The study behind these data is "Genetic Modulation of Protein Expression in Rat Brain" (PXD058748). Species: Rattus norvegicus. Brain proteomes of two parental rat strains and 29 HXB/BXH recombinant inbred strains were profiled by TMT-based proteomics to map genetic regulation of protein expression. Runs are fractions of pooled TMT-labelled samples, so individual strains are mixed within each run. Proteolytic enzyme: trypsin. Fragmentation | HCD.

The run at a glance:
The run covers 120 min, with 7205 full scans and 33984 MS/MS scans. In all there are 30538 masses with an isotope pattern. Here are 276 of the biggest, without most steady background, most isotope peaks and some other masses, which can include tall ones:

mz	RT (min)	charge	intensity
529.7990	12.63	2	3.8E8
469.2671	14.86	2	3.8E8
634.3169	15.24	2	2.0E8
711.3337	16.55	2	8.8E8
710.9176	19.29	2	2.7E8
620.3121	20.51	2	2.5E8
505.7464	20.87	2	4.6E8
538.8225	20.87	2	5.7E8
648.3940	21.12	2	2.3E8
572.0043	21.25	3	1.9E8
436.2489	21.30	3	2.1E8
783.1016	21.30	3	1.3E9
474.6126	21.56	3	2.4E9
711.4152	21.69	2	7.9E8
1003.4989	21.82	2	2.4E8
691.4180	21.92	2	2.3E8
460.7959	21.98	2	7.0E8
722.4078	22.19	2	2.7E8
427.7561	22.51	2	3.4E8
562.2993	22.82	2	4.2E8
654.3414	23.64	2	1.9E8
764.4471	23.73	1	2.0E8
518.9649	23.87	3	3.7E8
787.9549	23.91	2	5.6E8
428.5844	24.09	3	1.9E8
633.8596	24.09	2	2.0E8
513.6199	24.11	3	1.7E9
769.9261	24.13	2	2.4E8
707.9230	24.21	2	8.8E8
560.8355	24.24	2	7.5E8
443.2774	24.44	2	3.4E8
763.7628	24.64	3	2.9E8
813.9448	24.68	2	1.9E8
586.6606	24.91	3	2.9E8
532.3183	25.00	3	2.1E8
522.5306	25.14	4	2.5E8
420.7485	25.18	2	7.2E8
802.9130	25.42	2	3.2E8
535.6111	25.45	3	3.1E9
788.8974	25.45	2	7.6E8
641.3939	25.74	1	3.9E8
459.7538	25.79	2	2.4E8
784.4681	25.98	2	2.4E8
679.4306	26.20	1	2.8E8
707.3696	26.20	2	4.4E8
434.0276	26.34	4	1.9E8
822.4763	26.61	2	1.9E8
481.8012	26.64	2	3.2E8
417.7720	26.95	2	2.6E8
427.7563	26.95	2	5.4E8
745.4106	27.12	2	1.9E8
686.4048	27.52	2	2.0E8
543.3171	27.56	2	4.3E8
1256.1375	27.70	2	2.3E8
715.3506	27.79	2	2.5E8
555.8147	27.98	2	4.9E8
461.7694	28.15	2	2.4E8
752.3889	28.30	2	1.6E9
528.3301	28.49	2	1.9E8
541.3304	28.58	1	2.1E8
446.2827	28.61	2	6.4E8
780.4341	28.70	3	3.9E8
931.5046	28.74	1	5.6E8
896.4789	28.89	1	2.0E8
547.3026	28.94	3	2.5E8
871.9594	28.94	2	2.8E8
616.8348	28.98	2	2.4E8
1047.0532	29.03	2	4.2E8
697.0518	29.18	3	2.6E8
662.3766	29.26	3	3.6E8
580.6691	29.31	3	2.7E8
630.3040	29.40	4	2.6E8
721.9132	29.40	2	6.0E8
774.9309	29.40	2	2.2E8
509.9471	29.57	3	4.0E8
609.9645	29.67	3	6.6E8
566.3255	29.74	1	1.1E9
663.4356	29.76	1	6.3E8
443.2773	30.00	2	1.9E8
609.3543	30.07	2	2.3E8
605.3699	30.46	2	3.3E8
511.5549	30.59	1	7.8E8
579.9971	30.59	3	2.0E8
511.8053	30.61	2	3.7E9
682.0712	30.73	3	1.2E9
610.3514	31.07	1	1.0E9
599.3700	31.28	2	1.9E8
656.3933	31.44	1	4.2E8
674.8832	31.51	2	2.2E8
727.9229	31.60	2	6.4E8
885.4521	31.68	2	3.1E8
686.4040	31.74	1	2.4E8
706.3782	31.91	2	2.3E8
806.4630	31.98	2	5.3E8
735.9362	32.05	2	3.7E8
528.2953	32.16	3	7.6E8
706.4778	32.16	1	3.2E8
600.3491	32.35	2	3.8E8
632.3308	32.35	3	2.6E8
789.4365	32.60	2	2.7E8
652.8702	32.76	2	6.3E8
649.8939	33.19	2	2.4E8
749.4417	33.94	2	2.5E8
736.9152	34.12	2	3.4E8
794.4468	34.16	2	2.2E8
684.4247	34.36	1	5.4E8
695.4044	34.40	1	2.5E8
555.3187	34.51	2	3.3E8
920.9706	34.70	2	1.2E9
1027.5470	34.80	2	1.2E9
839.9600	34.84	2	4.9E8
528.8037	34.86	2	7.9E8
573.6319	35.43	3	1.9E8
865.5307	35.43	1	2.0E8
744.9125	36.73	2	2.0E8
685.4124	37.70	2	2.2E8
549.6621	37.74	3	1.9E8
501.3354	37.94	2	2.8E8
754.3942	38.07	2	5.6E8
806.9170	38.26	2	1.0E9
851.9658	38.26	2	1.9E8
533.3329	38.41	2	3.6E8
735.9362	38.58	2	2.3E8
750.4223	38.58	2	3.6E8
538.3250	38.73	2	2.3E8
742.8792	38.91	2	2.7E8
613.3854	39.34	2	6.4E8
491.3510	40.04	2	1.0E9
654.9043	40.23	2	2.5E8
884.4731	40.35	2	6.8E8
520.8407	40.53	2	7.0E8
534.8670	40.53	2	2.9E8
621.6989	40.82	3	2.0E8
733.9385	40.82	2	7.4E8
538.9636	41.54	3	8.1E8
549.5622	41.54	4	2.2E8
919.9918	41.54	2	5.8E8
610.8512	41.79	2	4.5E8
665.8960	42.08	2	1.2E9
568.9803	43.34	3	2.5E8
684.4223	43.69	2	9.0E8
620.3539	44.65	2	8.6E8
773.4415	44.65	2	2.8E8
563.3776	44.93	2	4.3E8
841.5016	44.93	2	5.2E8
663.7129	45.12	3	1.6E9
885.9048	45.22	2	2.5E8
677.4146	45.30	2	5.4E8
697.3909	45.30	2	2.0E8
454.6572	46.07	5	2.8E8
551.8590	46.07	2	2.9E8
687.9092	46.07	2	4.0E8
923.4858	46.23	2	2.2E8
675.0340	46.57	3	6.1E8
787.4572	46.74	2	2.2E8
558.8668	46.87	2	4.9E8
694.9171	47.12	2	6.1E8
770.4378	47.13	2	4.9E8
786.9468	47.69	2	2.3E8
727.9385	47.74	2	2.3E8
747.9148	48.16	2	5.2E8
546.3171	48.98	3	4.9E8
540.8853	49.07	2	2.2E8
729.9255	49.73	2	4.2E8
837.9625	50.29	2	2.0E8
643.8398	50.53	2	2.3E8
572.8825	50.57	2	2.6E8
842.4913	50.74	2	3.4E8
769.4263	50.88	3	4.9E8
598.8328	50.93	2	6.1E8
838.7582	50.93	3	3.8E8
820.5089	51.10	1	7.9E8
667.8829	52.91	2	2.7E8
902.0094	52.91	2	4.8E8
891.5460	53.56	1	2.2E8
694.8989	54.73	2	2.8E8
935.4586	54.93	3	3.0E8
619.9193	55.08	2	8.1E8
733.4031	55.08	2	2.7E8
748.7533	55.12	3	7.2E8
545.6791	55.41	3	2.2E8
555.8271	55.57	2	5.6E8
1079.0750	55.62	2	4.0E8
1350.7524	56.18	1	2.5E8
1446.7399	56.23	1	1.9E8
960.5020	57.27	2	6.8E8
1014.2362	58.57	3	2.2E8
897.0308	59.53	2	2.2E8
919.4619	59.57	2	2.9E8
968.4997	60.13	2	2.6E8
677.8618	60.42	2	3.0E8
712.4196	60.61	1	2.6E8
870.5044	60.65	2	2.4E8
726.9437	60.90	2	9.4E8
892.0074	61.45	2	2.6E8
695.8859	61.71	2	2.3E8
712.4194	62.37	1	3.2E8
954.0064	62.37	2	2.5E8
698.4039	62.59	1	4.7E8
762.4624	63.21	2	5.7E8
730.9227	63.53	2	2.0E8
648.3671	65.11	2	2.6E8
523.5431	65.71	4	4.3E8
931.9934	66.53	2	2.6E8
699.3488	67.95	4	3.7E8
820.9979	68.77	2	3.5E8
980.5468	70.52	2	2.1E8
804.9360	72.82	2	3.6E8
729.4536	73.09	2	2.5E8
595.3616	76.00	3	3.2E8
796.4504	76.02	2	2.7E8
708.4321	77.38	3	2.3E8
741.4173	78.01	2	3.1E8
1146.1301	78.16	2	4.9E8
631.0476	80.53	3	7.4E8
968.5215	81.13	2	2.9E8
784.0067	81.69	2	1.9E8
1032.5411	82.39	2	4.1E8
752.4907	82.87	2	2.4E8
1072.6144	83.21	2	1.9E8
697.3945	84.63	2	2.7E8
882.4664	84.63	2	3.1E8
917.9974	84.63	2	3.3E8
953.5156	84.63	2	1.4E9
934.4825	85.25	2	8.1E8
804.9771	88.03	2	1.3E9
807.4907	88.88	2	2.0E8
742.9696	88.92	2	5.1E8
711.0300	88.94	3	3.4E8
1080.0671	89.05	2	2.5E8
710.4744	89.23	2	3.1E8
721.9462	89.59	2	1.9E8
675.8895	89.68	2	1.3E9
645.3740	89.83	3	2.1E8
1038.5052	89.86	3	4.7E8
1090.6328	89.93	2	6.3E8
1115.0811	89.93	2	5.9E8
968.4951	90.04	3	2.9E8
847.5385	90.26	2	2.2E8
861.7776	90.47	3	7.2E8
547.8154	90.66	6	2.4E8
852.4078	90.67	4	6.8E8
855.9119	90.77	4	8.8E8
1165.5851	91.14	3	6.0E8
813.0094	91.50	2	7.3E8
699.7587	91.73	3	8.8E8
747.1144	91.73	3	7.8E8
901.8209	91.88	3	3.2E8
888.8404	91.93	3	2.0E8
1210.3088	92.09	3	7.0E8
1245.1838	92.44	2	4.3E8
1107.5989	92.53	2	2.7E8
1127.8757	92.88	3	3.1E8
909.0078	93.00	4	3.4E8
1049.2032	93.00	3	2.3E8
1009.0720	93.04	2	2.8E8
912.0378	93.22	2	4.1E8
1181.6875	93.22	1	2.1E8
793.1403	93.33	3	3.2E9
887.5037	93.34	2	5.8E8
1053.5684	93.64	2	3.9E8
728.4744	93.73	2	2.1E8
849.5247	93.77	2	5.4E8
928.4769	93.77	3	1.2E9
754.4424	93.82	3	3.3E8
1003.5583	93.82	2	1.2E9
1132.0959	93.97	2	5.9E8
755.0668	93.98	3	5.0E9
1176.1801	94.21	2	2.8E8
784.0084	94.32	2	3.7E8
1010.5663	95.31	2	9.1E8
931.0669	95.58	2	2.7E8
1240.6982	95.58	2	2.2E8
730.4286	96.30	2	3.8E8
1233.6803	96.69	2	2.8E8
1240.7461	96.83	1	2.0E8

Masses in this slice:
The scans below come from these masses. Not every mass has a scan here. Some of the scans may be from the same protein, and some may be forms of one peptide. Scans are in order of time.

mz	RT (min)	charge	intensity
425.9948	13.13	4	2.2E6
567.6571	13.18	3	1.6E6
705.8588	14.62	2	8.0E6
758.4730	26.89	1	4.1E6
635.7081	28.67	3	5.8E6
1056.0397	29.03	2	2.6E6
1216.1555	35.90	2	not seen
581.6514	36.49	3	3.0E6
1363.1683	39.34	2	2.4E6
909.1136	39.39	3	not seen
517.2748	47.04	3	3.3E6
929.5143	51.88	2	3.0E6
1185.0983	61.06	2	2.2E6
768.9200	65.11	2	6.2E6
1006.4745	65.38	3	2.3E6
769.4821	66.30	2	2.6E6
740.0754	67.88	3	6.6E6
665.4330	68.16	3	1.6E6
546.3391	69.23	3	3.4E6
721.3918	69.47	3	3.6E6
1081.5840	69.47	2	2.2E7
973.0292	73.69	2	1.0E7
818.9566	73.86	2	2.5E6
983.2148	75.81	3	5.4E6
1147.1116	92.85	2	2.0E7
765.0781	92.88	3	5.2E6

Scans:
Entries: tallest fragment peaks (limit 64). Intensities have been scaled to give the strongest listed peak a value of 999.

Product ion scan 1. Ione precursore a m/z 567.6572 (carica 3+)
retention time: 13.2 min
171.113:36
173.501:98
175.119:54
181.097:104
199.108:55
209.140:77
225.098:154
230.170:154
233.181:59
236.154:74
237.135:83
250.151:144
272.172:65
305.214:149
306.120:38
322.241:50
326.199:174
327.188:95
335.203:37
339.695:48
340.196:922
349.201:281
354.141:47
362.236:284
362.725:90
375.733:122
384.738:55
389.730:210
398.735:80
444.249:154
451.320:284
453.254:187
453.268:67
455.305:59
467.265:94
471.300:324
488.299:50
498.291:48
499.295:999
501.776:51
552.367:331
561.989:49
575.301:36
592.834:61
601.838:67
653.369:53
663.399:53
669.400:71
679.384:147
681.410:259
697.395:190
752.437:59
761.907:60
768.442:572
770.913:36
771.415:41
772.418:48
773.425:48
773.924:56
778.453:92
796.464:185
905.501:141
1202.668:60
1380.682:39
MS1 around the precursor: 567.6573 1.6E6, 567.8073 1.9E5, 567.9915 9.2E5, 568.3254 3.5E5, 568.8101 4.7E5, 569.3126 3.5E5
Peak identities: [(451.320, "y1"), (552.367, "y2"), (681.410, "y3"), (768.442, "y4"), (905.501, "y5"), (453.254, "y5^2"), (1202.668, "y8"), (601.838, "y8^2"), (362.236, "b1"), (499.295, "b2"), (250.151, "b2^2"), (697.395, "b4"), (349.201, "b4^2"), (796.464, "b5"), (398.735, "b5^2"), (467.265, "b6^2"), (575.301, "b8^2"), (663.399, "y3-18"), (444.249, "y5-18^2"), (592.834, "y8-18^2"), (679.384, "b4-18"), (340.196, "b4-18^2"), (778.453, "b5-18"), (389.730, "b5-18^2"), (501.776, "b7-18^2"), (471.300, "a2"), (669.400, "a4"), (171.113, "PT-28 internal"), (181.097, "PT-18 internal"), (199.108, "PT internal"), (209.140, "VH-28 internal"), (225.098, "HS internal"), (237.135, "VH internal"), (354.141, "HSE internal"), (305.214, "tag ion")]
Call: (tmtpro)-GHPTVHSETK(tmtpro) [near certain]
From: ADAM metallopeptidase domain 11 (Adam11, D4A6U1)

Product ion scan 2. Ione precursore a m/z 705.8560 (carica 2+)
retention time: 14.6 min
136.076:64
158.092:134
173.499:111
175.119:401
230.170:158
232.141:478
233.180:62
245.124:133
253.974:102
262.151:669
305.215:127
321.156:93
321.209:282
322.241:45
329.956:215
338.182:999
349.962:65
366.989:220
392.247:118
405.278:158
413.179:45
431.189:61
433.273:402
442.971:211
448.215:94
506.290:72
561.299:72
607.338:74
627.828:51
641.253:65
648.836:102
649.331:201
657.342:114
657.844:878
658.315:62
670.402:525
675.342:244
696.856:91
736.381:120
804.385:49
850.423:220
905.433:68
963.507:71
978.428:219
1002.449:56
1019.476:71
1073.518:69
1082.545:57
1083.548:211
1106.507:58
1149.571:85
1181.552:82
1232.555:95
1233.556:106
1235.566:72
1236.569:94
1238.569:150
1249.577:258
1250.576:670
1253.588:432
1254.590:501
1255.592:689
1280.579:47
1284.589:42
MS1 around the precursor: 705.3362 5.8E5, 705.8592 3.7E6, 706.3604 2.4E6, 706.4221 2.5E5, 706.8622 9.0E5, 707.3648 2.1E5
Peak identities: [(175.119, "y1"), (262.151, "y2"), (448.215, "y4"), (561.299, "y5"), (675.342, "y6"), (804.385, "y7"), (905.433, "y8"), (1019.476, "y9"), (392.247, "b1"), (506.290, "b2"), (607.338, "b3"), (736.381, "b4"), (850.423, "b5"), (963.507, "b6"), (1149.571, "b8"), (158.092, "y1-17"), (245.124, "y2-17"), (431.189, "y4-17"), (658.315, "y6-17"), (1002.449, "y9-17"), (696.856, "precursor-18^2"), (305.215, "tag ion")]
Call: (tmtpro)-SNTENLGESR [very likely]
From: Spectrin repeat containing nuclear envelope protein 1 (Syne1, A0ABK0LEP2)

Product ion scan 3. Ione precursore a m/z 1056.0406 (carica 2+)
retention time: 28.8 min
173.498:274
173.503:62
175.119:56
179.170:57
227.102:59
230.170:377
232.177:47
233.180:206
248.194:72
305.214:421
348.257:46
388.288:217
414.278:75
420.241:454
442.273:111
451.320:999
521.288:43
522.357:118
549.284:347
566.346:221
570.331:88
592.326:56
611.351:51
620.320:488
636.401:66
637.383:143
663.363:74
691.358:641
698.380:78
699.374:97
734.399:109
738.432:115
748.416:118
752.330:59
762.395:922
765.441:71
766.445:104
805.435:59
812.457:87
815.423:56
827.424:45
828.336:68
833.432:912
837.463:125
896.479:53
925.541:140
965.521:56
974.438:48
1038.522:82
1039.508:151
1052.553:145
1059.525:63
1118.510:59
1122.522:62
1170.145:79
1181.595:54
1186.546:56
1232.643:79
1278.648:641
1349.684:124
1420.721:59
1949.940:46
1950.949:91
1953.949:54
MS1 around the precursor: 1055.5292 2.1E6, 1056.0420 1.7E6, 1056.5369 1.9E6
Peak identities: [(451.320, "y1"), (611.351, "y2"), (698.380, "y3"), (827.424, "y4"), (1186.546, "y7"), (442.273, "b1"), (570.331, "b2"), (699.374, "b3"), (812.457, "b4"), (925.541, "b5"), (414.278, "a1"), (305.214, "tag ion")]
Call: (tmtpro)-HQELLAC(cam)QESC(cam)K(tmtpro) [very likely]
From: Spectrin repeat containing nuclear envelope protein 1 (Syne1, A0ABK0LEP2)

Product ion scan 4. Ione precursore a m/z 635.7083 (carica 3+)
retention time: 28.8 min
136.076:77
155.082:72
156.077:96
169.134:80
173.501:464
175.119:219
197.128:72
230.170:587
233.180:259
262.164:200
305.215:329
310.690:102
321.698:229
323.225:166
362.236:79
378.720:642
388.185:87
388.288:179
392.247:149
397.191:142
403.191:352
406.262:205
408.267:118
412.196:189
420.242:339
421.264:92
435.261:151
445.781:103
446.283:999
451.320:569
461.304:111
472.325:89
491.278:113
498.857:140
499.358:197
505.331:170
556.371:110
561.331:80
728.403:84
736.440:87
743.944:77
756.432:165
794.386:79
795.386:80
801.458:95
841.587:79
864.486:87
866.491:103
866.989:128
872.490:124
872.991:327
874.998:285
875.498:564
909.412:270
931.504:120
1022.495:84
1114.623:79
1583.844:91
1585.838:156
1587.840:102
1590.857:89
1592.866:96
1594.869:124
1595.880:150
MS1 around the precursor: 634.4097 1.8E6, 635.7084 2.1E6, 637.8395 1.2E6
Peak identities: [(451.320, "y1"), (498.857, "y3^2"), (556.371, "y4^2"), (392.247, "b1"), (794.386, "b5"), (909.412, "b6"), (1022.495, "b7"), (305.215, "tag ion"), (795.386, "b5 13C")]
Call: (tmtpro)-SASDEDLK(tmtpro)K(tmtpro) [likely]
From: DnaJ (Hsp40) homolog, subfamily B, member 12 (Dnajb12, Q5FVC4), if the peptide is right

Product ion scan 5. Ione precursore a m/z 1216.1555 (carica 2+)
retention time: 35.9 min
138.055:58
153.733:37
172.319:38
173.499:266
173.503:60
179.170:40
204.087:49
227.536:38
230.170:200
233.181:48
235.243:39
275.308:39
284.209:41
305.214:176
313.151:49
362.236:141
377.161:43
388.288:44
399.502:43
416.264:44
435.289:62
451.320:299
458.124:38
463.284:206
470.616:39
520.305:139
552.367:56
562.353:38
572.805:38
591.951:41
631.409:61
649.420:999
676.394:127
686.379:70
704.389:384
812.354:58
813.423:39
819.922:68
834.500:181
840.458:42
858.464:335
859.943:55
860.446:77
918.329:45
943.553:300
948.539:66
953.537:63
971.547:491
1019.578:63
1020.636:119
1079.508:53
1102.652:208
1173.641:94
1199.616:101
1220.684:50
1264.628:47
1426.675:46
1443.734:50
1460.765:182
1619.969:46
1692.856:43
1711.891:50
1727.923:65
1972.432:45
Peak identities: [(451.320, "y1"), (552.367, "y2"), (649.420, "y3"), (834.500, "y5"), (948.539, "y6"), (1019.578, "y7"), (1460.765, "y11"), (1727.923, "y14"), (362.236, "b1"), (463.284, "b2"), (520.305, "b3"), (704.389, "b5"), (858.464, "b7"), (971.547, "b8"), (631.409, "y3-18"), (1443.734, "y11-17"), (686.379, "b5-18"), (840.458, "b7-18"), (953.537, "b8-18"), (435.289, "a2"), (676.394, "a5"), (943.553, "a8"), (313.151, "PSQ internal"), (305.214, "tag ion")]
Call: (tmtpro)-GTGPSPGLPSQEANGQPTK(tmtpro) [near certain]
From: RELT-like protein 2 (Rell2, Q5FVJ4)

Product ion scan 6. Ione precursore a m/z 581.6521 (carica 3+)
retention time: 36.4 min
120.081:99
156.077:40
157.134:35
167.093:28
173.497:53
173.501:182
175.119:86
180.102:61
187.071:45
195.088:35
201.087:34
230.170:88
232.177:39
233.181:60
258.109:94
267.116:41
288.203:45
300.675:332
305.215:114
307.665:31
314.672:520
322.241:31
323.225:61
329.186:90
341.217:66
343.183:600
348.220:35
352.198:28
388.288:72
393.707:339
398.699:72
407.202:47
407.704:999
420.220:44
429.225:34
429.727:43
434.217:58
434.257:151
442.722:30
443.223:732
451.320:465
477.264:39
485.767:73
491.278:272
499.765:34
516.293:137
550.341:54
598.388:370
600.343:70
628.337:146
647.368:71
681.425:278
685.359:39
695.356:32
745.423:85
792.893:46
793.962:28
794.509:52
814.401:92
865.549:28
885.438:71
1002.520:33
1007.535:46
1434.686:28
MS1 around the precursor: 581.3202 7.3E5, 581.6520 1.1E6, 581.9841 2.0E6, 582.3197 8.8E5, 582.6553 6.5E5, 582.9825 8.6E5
Peak identities: [(451.320, "y1"), (598.388, "y2"), (745.423, "y3"), (434.257, "b1"), (491.278, "b2"), (628.337, "b3"), (314.672, "b3^2"), (685.359, "b4"), (343.183, "b4^2"), (814.401, "b5"), (407.704, "b5^2"), (885.438, "b6"), (443.223, "b6^2"), (499.765, "b7^2"), (681.425, "y3-64"), (794.509, "y4-64"), (865.549, "y5-64"), (398.699, "b5-18^2"), (434.217, "b6-18^2"), (600.343, "a3"), (167.093, "GH-28 internal"), (187.071, "GE internal"), (195.088, "GH internal"), (201.087, "EA internal"), (258.109, "GEA internal"), (120.081, "imm F"), (305.215, "tag ion")]
Call: (tmtpro)-EGHGEAIM(ox)FK(tmtpro) [near certain]
From: Protein-arginine deiminase type-2 (Padi2, P20717)

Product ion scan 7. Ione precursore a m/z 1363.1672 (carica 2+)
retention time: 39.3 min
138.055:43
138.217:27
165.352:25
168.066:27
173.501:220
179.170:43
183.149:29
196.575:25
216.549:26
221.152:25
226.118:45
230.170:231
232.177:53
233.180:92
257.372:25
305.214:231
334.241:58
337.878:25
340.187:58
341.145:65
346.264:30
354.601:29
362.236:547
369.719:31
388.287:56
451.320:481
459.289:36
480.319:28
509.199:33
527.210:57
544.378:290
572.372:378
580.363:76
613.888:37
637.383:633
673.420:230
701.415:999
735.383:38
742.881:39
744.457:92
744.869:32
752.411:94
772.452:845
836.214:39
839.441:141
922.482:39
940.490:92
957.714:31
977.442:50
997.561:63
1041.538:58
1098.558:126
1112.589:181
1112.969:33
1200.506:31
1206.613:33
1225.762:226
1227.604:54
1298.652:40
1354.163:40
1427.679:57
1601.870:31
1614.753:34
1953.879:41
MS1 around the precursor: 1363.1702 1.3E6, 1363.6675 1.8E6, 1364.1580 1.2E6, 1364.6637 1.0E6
Peak identities: [(451.320, "y1"), (580.363, "y2"), (637.383, "y3"), (752.411, "y4"), (839.441, "y5"), (940.490, "y6"), (1041.538, "y7"), (1098.558, "y8"), (1227.604, "y9"), (1427.679, "y11"), (1953.879, "y16"), (977.442, "y16^2"), (362.236, "b1"), (459.289, "b2"), (572.372, "b3"), (701.415, "b4"), (772.452, "b5"), (997.561, "b7"), (1112.589, "b8"), (1298.652, "b10"), (735.383, "y4-17"), (922.482, "y6-18"), (334.241, "a1"), (544.378, "a3"), (673.420, "a4"), (744.457, "a5"), (1354.163, "precursor-18^2"), (226.118, "PQ internal"), (340.187, "PLE internal"), (341.145, "PQD internal"), (527.210, "PQDGE internal"), (305.214, "tag ion")]
Call: (tmtpro)-GPLEAPQDGEAEEGTTSDGEK(tmtpro) [near certain]
From: A-kinase anchor protein 12 (Akap12, Q5QD51)

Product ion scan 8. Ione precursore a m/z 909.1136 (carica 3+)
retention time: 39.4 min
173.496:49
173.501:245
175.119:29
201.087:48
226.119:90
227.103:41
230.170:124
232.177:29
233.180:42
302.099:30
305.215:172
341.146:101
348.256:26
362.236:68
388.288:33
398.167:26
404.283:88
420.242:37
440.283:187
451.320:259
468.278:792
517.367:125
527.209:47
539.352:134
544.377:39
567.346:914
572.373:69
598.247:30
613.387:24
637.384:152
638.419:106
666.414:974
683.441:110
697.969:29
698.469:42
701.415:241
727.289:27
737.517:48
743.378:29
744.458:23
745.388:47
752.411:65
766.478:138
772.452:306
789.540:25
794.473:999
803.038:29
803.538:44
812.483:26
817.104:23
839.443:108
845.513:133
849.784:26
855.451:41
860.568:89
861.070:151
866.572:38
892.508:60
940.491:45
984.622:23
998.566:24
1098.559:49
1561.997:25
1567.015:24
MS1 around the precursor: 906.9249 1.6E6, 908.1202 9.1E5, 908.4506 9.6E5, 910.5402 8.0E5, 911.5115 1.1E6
The same neutral mass as scan 7, at another charge and at about the same time. Recurring here: that scan's b4, b5, y1, y3, y4, y5, y6 and y8.
Peak identities: [(451.320, "y1"), (637.384, "y3"), (752.411, "y4"), (839.443, "y5"), (940.491, "y6"), (1098.559, "y8"), (362.236, "b1"), (572.373, "b3"), (701.415, "b4"), (772.452, "b5"), (544.377, "a3"), (744.458, "a5"), (305.215, "tag ion")]
Call: (tmtpro)-GPLEAPQDGEAEEGTTSDGEK(tmtpro) [near certain]
From: A-kinase anchor protein 12 (Akap12, Q5QD51)

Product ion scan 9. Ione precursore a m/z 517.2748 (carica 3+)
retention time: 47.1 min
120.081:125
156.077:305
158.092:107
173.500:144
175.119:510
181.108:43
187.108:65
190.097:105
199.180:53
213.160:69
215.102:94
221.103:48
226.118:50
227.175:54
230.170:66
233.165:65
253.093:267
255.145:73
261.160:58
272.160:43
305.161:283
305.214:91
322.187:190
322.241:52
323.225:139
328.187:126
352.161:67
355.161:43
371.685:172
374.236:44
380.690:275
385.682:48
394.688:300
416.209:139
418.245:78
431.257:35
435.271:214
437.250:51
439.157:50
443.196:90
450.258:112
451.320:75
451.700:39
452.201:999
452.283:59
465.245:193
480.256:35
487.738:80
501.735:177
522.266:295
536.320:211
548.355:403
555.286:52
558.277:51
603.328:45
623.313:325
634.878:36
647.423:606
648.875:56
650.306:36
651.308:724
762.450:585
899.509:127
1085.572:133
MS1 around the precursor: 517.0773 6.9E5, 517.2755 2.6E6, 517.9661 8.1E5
Peak identities: [(175.119, "y1"), (322.187, "y2"), (435.271, "y3"), (548.355, "y4"), (647.423, "y5"), (762.450, "y6"), (899.509, "y7"), (450.258, "y7^2"), (1085.572, "y9"), (465.245, "b1"), (522.266, "b2"), (651.308, "b3"), (394.688, "b4^2"), (452.201, "b5^2"), (501.735, "b6^2"), (558.277, "b7^2"), (158.092, "y1-17"), (305.161, "y2-17"), (418.245, "y3-17"), (385.682, "b4-18^2"), (443.196, "b5-18^2"), (437.250, "a1"), (623.313, "a3"), (187.108, "DV-28 internal"), (199.180, "LI-28 internal"), (213.160, "VL internal"), (215.102, "DV internal"), (227.175, "LI internal"), (233.165, "IF-28 internal"), (253.093, "HD internal"), (261.160, "IF internal"), (328.187, "DVL internal"), (352.161, "HDV internal"), (439.157, "GEHD internal"), (120.081, "imm F"), (305.214, "tag ion")]
Call: (tmtpro)-C(cam)GEHDVLIFR [near certain]
From: RAS protein activator like 2 (Rasal2, A0A8I6ABU3)

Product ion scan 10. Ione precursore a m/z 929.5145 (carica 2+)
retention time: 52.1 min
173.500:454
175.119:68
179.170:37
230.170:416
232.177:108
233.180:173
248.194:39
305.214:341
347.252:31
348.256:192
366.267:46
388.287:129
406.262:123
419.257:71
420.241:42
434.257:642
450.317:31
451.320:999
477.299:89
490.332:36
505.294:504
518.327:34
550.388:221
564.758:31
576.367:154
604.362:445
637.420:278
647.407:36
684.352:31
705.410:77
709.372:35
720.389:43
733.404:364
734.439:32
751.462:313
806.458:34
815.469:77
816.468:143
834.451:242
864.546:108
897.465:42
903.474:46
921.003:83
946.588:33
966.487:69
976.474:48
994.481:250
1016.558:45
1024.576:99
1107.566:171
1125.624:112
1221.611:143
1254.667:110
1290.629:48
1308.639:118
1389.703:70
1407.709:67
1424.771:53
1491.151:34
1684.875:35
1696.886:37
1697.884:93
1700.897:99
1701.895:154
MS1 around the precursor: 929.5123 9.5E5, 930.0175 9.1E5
Peak identities: [(451.320, "y1"), (550.388, "y2"), (637.420, "y3"), (751.462, "y4"), (864.546, "y5"), (1024.576, "y6"), (1125.624, "y7"), (1254.667, "y8"), (1424.771, "y10"), (434.257, "b1"), (505.294, "b2"), (604.362, "b3"), (733.404, "b4"), (834.451, "b5"), (994.481, "b6"), (1107.566, "b7"), (1221.611, "b8"), (1308.639, "b9"), (1407.709, "b10"), (734.439, "y4-17"), (976.474, "b6-18"), (1290.629, "b9-18"), (1389.703, "b10-18"), (406.262, "a1"), (477.299, "a2"), (576.367, "a3"), (705.410, "a4"), (806.458, "a5"), (966.487, "a6"), (921.003, "precursor-17^2"), (305.214, "tag ion")]
Call: (tmtpro)-EAVETC(cam)INSVK(tmtpro) [near certain]
From: Spectrin repeat containing nuclear envelope protein 1 (Syne1, A0ABK0LEP2)

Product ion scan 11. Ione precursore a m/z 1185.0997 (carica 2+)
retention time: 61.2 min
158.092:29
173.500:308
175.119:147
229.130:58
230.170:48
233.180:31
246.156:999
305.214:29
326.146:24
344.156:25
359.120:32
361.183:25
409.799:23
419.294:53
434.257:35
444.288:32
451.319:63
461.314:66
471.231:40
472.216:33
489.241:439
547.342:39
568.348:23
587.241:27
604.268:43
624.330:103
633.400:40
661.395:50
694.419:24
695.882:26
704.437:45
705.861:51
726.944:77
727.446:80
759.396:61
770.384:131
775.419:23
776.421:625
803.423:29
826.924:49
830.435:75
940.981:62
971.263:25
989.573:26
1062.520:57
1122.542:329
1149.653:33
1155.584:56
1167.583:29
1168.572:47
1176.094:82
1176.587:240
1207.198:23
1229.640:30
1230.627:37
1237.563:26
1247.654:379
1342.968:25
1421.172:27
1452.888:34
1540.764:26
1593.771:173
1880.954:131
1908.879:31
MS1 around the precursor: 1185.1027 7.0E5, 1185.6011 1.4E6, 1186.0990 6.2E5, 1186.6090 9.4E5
Peak identities: [(175.119, "y1"), (246.156, "y2"), (361.183, "y3"), (489.241, "y4"), (604.268, "y5"), (830.435, "y7"), (1122.542, "y9"), (1237.563, "y10"), (1593.771, "y14"), (1908.879, "y17"), (461.314, "b1"), (661.395, "b3"), (776.421, "b4"), (1247.654, "b9"), (624.330, "b9^2"), (705.861, "b10^2"), (770.384, "b11^2"), (826.924, "b12^2"), (1880.954, "b14"), (940.981, "b14^2"), (1062.520, "b16^2"), (158.092, "y1-17"), (229.130, "y2-17"), (344.156, "y3-17"), (471.231, "y4-18"), (472.216, "y4-17"), (587.241, "y5-17"), (759.396, "b4-17"), (1229.640, "b9-18"), (1230.627, "b9-17"), (633.400, "a3"), (1176.094, "precursor-18^2"), (1176.587, "precursor-17^2"), (359.120, "DQD internal"), (305.214, "tag ion")]
Call: (tmtpro)-RAEDGSVIDYELIDQDAR [near certain]
From: Annexin A2 (Anxa2, Q07936)

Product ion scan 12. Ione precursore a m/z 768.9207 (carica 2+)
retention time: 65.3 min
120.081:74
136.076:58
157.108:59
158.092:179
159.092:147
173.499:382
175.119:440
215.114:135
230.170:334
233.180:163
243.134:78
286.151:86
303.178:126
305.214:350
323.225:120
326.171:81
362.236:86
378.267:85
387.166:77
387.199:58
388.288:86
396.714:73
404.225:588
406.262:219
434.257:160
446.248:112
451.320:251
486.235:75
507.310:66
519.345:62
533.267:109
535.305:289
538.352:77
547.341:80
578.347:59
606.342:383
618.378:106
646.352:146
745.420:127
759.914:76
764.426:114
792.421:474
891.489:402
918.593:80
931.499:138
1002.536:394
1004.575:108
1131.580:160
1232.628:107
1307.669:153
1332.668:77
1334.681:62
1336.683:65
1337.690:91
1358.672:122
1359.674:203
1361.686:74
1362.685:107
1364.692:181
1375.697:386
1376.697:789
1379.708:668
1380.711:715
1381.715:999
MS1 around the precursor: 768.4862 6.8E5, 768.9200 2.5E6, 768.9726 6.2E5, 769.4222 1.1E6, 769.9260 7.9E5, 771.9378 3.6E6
Peak identities: [(175.119, "y1"), (303.178, "y3"), (404.225, "y4"), (533.267, "y5"), (646.352, "y6"), (745.420, "y7"), (931.499, "y8"), (1002.536, "y9"), (1131.580, "y10"), (406.262, "b1"), (535.305, "b2"), (606.342, "b3"), (792.421, "b4"), (891.489, "b5"), (1004.575, "b6"), (157.108, "y1-18"), (158.092, "y1-17"), (215.114, "y2-17"), (286.151, "y3-17"), (387.199, "y4-17"), (378.267, "a1"), (507.310, "a2"), (578.347, "a3"), (764.426, "a4"), (759.914, "precursor-18^2"), (387.166, "EAW internal"), (486.235, "EAWV internal"), (159.092, "imm W"), (305.214, "tag ion")]
Call: (tmtpro)-TEAWVLETAGR [near certain]
From: Secernin-2 (Scrn2, Q6AYR8)

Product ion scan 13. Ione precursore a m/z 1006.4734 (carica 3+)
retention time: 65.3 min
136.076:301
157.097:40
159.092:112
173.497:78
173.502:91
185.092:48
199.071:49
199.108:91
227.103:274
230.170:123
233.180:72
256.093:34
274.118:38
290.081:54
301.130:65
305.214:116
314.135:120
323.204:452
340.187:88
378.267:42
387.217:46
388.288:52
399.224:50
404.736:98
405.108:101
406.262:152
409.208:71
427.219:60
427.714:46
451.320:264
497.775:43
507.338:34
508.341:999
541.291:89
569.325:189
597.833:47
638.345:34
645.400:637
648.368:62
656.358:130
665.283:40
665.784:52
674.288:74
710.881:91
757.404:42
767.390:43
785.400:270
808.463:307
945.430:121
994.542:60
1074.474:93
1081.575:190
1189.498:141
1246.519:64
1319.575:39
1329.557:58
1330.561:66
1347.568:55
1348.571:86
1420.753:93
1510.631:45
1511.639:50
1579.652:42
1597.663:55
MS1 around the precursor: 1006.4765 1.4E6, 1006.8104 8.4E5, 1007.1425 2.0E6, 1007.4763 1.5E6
Peak identities: [(451.320, "y1"), (508.341, "y2"), (645.400, "y3"), (323.204, "y3^2"), (808.463, "y4"), (404.736, "y4^2"), (994.542, "y5"), (497.775, "y5^2"), (1081.575, "y6"), (541.291, "y6^2"), (597.833, "y7^2"), (1420.753, "y9"), (710.881, "y9^2"), (406.262, "b1"), (569.325, "b2"), (656.358, "b3"), (785.400, "b4"), (945.430, "b5"), (1074.474, "b6"), (1189.498, "b7"), (1246.519, "b8"), (1347.568, "b9"), (1510.631, "b10"), (1597.663, "b11"), (638.345, "b3-18"), (767.390, "b4-18"), (1329.557, "b9-18"), (1579.652, "b11-18"), (378.267, "a1"), (757.404, "a4"), (1319.575, "a9"), (157.097, "SP-28 internal"), (185.092, "SP internal"), (199.108, "PE-28 internal"), (227.103, "PE internal"), (274.118, "SW internal"), (290.081, "EC(cam) internal"), (301.130, "YH internal"), (314.135, "SPE internal"), (340.187, "PEI internal"), (405.108, "C(cam)ED internal"), (427.219, "SPEI internal"), (136.076, "imm Y"), (159.092, "imm W"), (305.214, "tag ion"), (1330.561, "b9-18 13C"), (1348.571, "b9 13C"), (1511.639, "b10 13C")]
Call: (tmtpro)-TYSEC(cam)EDGTYSPEISWYHGK(tmtpro) [near certain]
From: Phosphatidylserine synthase 1 (Ptdss1, Q5PQL5)

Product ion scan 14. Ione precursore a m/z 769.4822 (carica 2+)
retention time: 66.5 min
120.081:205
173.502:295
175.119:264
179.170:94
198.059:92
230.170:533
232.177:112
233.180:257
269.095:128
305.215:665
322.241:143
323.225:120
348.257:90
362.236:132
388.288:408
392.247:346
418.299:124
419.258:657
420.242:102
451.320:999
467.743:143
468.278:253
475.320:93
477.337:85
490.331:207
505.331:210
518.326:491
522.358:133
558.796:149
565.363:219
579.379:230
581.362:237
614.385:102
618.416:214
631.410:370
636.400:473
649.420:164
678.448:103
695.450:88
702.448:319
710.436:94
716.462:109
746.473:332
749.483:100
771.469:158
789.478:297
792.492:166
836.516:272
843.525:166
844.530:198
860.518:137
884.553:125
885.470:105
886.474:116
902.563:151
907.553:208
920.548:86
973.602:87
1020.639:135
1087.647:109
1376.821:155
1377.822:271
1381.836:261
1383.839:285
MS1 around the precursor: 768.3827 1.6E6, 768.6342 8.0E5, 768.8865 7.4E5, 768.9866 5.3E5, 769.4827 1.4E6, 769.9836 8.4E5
Peak identities: [(451.320, "y1"), (522.358, "y2"), (579.379, "y3"), (636.400, "y4"), (749.483, "y5"), (836.516, "y6"), (907.553, "y7"), (1020.639, "y8"), (419.258, "b1"), (518.326, "b2"), (631.410, "b3"), (702.448, "b4"), (789.478, "b5"), (902.563, "b6"), (1087.647, "b9"), (505.331, "y2-17"), (614.385, "b3-17"), (771.469, "b5-18"), (884.553, "b6-18"), (490.331, "a2"), (305.215, "tag ion")]
Call: (tmtpro)-NVLASIGGAK(tmtpro) [near certain]
From: DNA helicase B (Helb, D4AAN8)

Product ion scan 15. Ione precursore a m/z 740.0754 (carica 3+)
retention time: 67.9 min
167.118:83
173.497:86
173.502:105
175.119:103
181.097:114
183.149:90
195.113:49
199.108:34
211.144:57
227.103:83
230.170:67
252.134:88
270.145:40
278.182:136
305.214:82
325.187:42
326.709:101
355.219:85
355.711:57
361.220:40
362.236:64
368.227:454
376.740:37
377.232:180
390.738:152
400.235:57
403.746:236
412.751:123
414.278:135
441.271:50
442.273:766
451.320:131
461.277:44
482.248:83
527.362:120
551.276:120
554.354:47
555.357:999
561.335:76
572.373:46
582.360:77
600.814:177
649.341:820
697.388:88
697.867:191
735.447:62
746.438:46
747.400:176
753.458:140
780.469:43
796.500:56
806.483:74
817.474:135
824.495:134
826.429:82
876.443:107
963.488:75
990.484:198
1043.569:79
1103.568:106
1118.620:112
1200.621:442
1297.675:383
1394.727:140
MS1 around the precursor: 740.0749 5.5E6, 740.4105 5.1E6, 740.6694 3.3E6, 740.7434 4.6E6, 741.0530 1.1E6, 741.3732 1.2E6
Peak identities: [(451.320, "y1"), (582.360, "y2"), (697.388, "y3"), (826.429, "y4"), (963.488, "y5"), (482.248, "y5^2"), (362.236, "b1"), (572.373, "b3"), (746.438, "b5"), (817.474, "b6"), (1043.569, "b8"), (305.214, "tag ion")]
Call: (tmtpro)-GPLSSAPEIVHEDMK(tmtpro) [very likely]
From: Cyclin-dependent kinase 16 (Cdk16, Q63686)

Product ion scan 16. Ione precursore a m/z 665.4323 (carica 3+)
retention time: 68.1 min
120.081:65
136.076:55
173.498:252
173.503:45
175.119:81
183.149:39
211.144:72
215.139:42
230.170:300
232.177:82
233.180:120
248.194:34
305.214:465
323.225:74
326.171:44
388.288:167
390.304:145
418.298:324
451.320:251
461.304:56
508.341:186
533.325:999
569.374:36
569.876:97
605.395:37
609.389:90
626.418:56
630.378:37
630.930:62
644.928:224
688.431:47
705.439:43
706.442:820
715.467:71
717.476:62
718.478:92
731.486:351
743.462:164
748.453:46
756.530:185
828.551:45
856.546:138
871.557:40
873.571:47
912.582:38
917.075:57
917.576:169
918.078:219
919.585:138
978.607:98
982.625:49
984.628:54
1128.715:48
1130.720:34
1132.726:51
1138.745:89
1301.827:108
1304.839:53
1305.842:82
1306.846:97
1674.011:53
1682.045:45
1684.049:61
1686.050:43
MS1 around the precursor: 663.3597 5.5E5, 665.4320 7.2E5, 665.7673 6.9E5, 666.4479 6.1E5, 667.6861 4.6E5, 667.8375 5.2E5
Peak identities: [(451.320, "y1"), (508.341, "y2"), (609.389, "y3"), (706.442, "y4"), (1138.745, "y5"), (569.876, "y5^2"), (626.418, "y6^2"), (731.486, "y8^2"), (418.298, "b1"), (533.325, "b2"), (630.378, "b3"), (743.462, "b4"), (856.546, "b5"), (644.928, "b6^2"), (688.431, "y4-18"), (390.304, "a1"), (715.467, "a4"), (828.551, "a5"), (183.149, "PL-28 internal"), (211.144, "PL internal"), (326.171, "DPL internal"), (756.530, "PLIK(tmtpro) internal"), (305.214, "tag ion")]
Call: (tmtpro)-LDPLIK(tmtpro)PTGK(tmtpro) [near certain]
From: Spectrin repeat containing nuclear envelope protein 1 (Syne1, A0ABK0LEP2)

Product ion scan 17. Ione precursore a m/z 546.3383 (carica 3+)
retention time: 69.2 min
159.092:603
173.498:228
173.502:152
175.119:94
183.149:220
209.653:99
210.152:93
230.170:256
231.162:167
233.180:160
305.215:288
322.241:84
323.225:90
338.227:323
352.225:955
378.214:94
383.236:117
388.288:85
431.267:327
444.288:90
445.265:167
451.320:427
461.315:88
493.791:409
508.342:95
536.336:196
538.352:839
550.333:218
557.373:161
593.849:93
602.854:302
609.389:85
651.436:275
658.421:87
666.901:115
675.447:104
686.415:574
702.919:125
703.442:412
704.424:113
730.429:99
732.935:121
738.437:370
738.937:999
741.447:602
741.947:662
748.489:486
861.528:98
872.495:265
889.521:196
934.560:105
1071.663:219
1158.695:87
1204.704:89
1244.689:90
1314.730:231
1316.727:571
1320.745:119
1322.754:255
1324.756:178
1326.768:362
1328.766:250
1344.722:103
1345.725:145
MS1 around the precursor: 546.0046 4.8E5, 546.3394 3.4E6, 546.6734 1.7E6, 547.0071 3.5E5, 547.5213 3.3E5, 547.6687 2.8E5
Peak identities: [(451.320, "y1"), (538.352, "y2"), (651.436, "y3"), (748.489, "y4"), (934.560, "y5"), (461.315, "b1"), (231.162, "b1^2"), (703.442, "b3"), (352.225, "b3^2"), (889.521, "b4"), (445.265, "b4^2"), (493.791, "b5^2"), (550.333, "b6^2"), (593.849, "b7^2"), (557.373, "b2-17"), (686.415, "b3-17"), (872.495, "b4-17"), (675.447, "a3"), (861.528, "a4"), (159.092, "imm W"), (305.215, "tag ion")]
Call: (tmtpro)-RLEWPLSK(tmtpro) [near certain]
From: Glyoxalase domain-containing protein 4 (Glod4, Q5I0D1)

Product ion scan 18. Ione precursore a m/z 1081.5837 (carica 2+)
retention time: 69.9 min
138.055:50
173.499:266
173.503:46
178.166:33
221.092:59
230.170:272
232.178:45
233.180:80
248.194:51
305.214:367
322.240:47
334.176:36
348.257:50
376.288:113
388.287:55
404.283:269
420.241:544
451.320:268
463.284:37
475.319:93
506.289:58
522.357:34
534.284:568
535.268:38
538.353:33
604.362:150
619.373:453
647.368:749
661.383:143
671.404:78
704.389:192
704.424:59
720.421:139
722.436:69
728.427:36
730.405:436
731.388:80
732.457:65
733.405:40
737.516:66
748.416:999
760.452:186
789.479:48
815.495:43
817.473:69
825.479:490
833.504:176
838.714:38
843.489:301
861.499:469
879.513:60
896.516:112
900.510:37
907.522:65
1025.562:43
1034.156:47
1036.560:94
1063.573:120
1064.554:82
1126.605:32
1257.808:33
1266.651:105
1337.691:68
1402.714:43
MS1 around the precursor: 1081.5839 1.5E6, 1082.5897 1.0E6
Peak identities: [(451.320, "y1"), (671.404, "y3"), (728.427, "y4"), (825.479, "y5"), (896.516, "y6"), (1025.562, "y7"), (1126.605, "y8"), (1402.714, "y10"), (404.283, "b1"), (475.319, "b2"), (604.362, "b3"), (661.383, "b4"), (760.452, "b5"), (907.522, "b6"), (1036.560, "b7"), (1266.651, "b9"), (1337.691, "b10"), (376.288, "a1"), (732.457, "a5"), (305.214, "tag ion")]
Call: (tmtpro)-VAEGVFETEAPGGYK(tmtpro) [near certain]
From: Glyoxalase domain-containing protein 4 (Glod4, Q5I0D1)

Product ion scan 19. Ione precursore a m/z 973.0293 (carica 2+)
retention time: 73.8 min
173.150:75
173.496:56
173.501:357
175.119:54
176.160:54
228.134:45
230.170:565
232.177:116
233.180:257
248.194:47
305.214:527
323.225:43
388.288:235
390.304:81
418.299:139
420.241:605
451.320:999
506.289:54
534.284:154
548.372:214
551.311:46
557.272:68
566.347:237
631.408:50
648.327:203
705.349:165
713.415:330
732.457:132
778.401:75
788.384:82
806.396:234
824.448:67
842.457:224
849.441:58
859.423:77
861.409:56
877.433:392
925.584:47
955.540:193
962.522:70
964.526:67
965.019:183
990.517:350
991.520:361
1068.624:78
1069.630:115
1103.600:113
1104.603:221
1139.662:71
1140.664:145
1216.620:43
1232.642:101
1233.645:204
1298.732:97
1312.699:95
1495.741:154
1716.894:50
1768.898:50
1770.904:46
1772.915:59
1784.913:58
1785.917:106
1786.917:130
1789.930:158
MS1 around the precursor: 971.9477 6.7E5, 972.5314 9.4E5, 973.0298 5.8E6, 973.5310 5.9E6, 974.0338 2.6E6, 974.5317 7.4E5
Peak identities: [(451.320, "y1"), (566.347, "y2"), (713.415, "y3"), (842.457, "y4"), (955.540, "y5"), (1068.624, "y6"), (1139.662, "y7"), (420.241, "b1"), (534.284, "b2"), (648.327, "b3"), (705.349, "b4"), (806.396, "b5"), (877.433, "b6"), (990.517, "b7"), (1103.600, "b8"), (1232.642, "b9"), (824.448, "y4-18"), (788.384, "b5-18"), (859.423, "b6-18"), (506.289, "a2"), (778.401, "a5"), (849.441, "a6"), (962.522, "a7"), (305.214, "tag ion"), (991.520, "b7 13C")]
Call: (tmtpro)-DNNGTALLEFDK(tmtpro) [near certain]
From: Inositol polyphosphate-5-phosphatase A (Inpp5a, D3ZZX1)

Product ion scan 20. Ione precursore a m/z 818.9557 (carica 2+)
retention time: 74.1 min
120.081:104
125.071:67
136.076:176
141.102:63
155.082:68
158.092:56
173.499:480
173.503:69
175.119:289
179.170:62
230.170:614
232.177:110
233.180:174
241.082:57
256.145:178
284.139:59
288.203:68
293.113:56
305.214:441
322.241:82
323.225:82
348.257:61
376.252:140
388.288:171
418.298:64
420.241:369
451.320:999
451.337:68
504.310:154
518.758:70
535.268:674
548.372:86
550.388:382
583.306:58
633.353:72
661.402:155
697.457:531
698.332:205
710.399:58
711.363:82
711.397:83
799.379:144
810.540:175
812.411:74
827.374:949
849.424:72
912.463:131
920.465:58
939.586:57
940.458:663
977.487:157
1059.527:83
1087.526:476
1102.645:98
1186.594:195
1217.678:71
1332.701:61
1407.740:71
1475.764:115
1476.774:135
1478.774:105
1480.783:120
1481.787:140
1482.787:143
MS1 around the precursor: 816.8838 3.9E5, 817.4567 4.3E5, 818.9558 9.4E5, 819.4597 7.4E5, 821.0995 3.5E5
Peak identities: [(451.320, "y1"), (550.388, "y2"), (697.457, "y3"), (810.540, "y4"), (939.586, "y5"), (1102.645, "y6"), (1217.678, "y7"), (420.241, "b1"), (535.268, "b2"), (698.332, "b3"), (827.374, "b4"), (940.458, "b5"), (1087.526, "b6"), (1186.594, "b7"), (799.379, "a4"), (912.463, "a5"), (1059.527, "a6"), (293.113, "YE internal"), (120.081, "imm F"), (136.076, "imm Y"), (305.214, "tag ion")]
Call: (tmtpro)-DDYEIFVK(tmtpro) [near certain]
From: Protein SON (Son, F1MAQ7)

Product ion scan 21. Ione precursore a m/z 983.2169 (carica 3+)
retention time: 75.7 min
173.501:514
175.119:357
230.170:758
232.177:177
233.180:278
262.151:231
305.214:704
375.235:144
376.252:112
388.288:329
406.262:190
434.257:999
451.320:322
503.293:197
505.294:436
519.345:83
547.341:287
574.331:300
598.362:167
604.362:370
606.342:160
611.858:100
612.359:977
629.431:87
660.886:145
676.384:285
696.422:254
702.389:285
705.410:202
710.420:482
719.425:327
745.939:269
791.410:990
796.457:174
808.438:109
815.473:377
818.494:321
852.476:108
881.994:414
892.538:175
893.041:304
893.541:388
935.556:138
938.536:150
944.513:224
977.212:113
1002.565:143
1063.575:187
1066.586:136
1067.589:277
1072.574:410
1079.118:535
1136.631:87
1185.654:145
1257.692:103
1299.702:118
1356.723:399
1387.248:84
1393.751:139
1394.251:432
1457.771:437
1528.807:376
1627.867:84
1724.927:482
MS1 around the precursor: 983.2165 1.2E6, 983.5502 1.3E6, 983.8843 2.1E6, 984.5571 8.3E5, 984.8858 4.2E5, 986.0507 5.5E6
Peak identities: [(175.119, "y1"), (262.151, "y2"), (375.235, "y3"), (503.293, "y4"), (574.331, "y5"), (702.389, "y6"), (815.473, "y7"), (944.513, "y8"), (1072.574, "y9"), (1185.654, "y10"), (1299.702, "y11"), (1356.723, "y12"), (1457.771, "y13"), (1528.807, "y14"), (1627.867, "y15"), (1724.927, "y16"), (1079.118, "y17^2"), (1136.631, "y18^2"), (1257.692, "y20^2"), (434.257, "b1"), (547.341, "b2"), (676.384, "b3"), (791.410, "b4"), (612.359, "b5^2"), (660.886, "b6^2"), (710.420, "b7^2"), (745.939, "b8^2"), (796.457, "b9^2"), (881.994, "b11^2"), (938.536, "b12^2"), (1002.565, "b13^2"), (406.262, "a1"), (519.345, "a2"), (977.212, "precursor-18^3"), (629.431, "K(tmtpro)PV internal"), (305.214, "tag ion")]
Call: (tmtpro)-EIEDK(tmtpro)PVATGNIQELQAQISR [near certain]
From: Spectrin repeat containing nuclear envelope protein 1 (Syne1, A0ABK0LEP2)

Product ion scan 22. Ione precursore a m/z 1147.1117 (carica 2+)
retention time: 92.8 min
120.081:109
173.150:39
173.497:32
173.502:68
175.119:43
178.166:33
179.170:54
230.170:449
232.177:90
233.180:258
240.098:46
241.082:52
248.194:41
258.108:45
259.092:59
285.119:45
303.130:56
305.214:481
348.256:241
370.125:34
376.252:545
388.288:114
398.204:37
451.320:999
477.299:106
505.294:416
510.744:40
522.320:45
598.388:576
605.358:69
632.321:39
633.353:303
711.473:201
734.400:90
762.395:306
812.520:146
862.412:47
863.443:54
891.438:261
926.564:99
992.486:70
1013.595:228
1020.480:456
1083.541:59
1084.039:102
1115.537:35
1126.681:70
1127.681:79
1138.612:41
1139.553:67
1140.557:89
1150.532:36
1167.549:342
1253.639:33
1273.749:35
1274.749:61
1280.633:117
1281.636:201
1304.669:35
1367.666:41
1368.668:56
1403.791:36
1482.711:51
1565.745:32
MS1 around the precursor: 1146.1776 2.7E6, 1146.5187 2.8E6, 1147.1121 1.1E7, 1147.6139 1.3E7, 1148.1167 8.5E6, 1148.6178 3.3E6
Peak identities: [(451.320, "y1"), (598.388, "y2"), (711.473, "y3"), (812.520, "y4"), (926.564, "y5"), (1013.595, "y6"), (1126.681, "y7"), (1273.749, "y8"), (376.252, "b1"), (505.294, "b2"), (633.353, "b3"), (762.395, "b4"), (891.438, "b5"), (1020.480, "b6"), (1167.549, "b7"), (1280.633, "b8"), (1367.666, "b9"), (1150.532, "b7-17"), (348.256, "a1"), (477.299, "a2"), (605.358, "a3"), (734.400, "a4"), (863.443, "a5"), (992.486, "a6"), (1139.553, "a7"), (240.098, "EQ-18 internal"), (241.082, "EE-18 internal"), (258.108, "EQ internal"), (259.092, "EE internal"), (285.119, "SNT-18 internal"), (303.130, "SNT internal"), (120.081, "imm F"), (305.214, "tag ion"), (1127.681, "y7 13C"), (1140.557, "a7 13C"), (1368.668, "b9 13C")]
Call: (tmtpro)-AEQEEEFISNTLFK(tmtpro) [near certain]
From: Coiled-coil domain containing 6 (Ccdc6, D4AEK9)

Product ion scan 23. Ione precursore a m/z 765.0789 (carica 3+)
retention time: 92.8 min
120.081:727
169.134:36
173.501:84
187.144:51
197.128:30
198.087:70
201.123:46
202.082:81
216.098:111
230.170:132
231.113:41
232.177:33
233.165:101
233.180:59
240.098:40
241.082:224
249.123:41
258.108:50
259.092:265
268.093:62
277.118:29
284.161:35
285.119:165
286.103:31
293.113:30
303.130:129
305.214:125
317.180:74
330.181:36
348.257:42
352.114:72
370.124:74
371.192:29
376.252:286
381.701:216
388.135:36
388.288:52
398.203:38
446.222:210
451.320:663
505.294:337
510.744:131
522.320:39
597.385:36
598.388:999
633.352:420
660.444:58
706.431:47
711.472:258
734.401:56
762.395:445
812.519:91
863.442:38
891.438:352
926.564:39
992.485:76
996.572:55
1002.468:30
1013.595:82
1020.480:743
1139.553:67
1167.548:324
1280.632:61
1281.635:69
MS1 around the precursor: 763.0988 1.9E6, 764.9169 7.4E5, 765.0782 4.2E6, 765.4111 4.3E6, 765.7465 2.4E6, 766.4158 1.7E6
Same neutral mass as scan 22, in a different charge state and at about the same time. Recurring here: that scan's b7, b8, y1, y2, y3, y4, y5 and y6.
Peak identities: [(451.320, "y1"), (598.388, "y2"), (711.472, "y3"), (812.519, "y4"), (926.564, "y5"), (1013.595, "y6"), (376.252, "b1"), (505.294, "b2"), (633.352, "b3"), (762.395, "b4"), (891.438, "b5"), (1020.480, "b6"), (1167.548, "b7"), (1280.632, "b8"), (996.572, "y6-17"), (1002.468, "b6-18"), (348.257, "a1"), (734.401, "a4"), (863.442, "a5"), (992.485, "a6"), (1139.553, "a7"), (198.087, "NT-18 internal"), (201.123, "IS internal"), (202.082, "SN internal"), (216.098, "NT internal"), (240.098, "EQ-18 internal"), (241.082, "EE-18 internal"), (249.123, "EF-28 internal"), (258.108, "EQ internal"), (259.092, "EE internal"), (277.118, "EF internal"), (285.119, "SNT-18 internal"), (303.130, "SNT internal"), (370.124, "EEE-18 internal"), (388.135, "EEE internal"), (120.081, "imm F"), (305.214, "tag ion"), (1281.635, "b8 13C")]
Call: (tmtpro)-AEQEEEFISNTLFK(tmtpro) [near certain]
From: Coiled-coil domain containing 6 (Ccdc6, D4AEK9)

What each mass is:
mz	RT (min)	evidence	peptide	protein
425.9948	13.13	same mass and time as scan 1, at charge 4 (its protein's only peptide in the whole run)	(tmtpro)-GHPTVHSETK(tmtpro)	Adam11 (rests on one peptide)
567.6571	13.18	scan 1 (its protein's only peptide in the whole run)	(tmtpro)-GHPTVHSETK(tmtpro)	Adam11 (rests on one peptide)
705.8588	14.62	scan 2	(tmtpro)-SNTENLGESR	Syne1
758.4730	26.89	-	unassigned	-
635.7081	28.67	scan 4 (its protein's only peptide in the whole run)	(tmtpro)-SASDEDLK(tmtpro)K(tmtpro) (uncertain)	Dnajb12, if the peptide is right (rests on one peptide)
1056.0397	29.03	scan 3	(tmtpro)-HQELLAC(cam)QESC(cam)K(tmtpro)	Syne1
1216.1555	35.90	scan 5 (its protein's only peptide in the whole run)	(tmtpro)-GTGPSPGLPSQEANGQPTK(tmtpro)	Rell2 (rests on one peptide)
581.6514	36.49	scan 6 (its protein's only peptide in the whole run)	(tmtpro)-EGHGEAIM(ox)FK(tmtpro)	Padi2 (rests on one peptide)
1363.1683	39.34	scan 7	(tmtpro)-GPLEAPQDGEAEEGTTSDGEK(tmtpro)	Akap12
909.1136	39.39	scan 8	(tmtpro)-GPLEAPQDGEAEEGTTSDGEK(tmtpro)	Akap12
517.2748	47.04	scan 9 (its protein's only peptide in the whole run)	(tmtpro)-C(cam)GEHDVLIFR	Rasal2 (rests on one peptide)
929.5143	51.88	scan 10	(tmtpro)-EAVETC(cam)INSVK(tmtpro)	Syne1
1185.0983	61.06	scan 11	(tmtpro)-RAEDGSVIDYELIDQDAR	Anxa2
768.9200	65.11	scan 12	(tmtpro)-TEAWVLETAGR	Scrn2
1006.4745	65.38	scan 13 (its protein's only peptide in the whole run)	(tmtpro)-TYSEC(cam)EDGTYSPEISWYHGK(tmtpro)	Ptdss1 (rests on one peptide)
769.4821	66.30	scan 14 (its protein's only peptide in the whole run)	(tmtpro)-NVLASIGGAK(tmtpro)	Helb (rests on one peptide)
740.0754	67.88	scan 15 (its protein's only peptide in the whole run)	(tmtpro)-GPLSSAPEIVHEDMK(tmtpro)	Cdk16 (rests on one peptide)
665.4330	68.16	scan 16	(tmtpro)-LDPLIK(tmtpro)PTGK(tmtpro)	Syne1
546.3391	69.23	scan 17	(tmtpro)-RLEWPLSK(tmtpro)	Glod4
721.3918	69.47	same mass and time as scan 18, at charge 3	(tmtpro)-VAEGVFETEAPGGYK(tmtpro)	Glod4
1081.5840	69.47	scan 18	(tmtpro)-VAEGVFETEAPGGYK(tmtpro)	Glod4
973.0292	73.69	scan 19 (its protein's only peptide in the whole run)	(tmtpro)-DNNGTALLEFDK(tmtpro)	Inpp5a (rests on one peptide)
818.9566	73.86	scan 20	(tmtpro)-DDYEIFVK(tmtpro)	Son
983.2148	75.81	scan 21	(tmtpro)-EIEDK(tmtpro)PVATGNIQELQAQISR	Syne1
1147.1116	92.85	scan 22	(tmtpro)-AEQEEEFISNTLFK(tmtpro)	Ccdc6
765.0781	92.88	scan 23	(tmtpro)-AEQEEEFISNTLFK(tmtpro)	Ccdc6

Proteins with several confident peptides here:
- Scans 2, 3, 10, 16 and 21: 5 peptides of Spectrin repeat containing nuclear envelope protein 1 (Syne1, A0ABK0LEP2). These scans cover residues 845-856, 2526-2535, 5047-5056, 5314-5324 and 5763-5783 of its 8820 residues.
- Scans 17 and 18: 2 peptides of Glyoxalase domain-containing protein 4 (Glod4, Q5I0D1). These scans cover residues 102-124 of its 298 residues.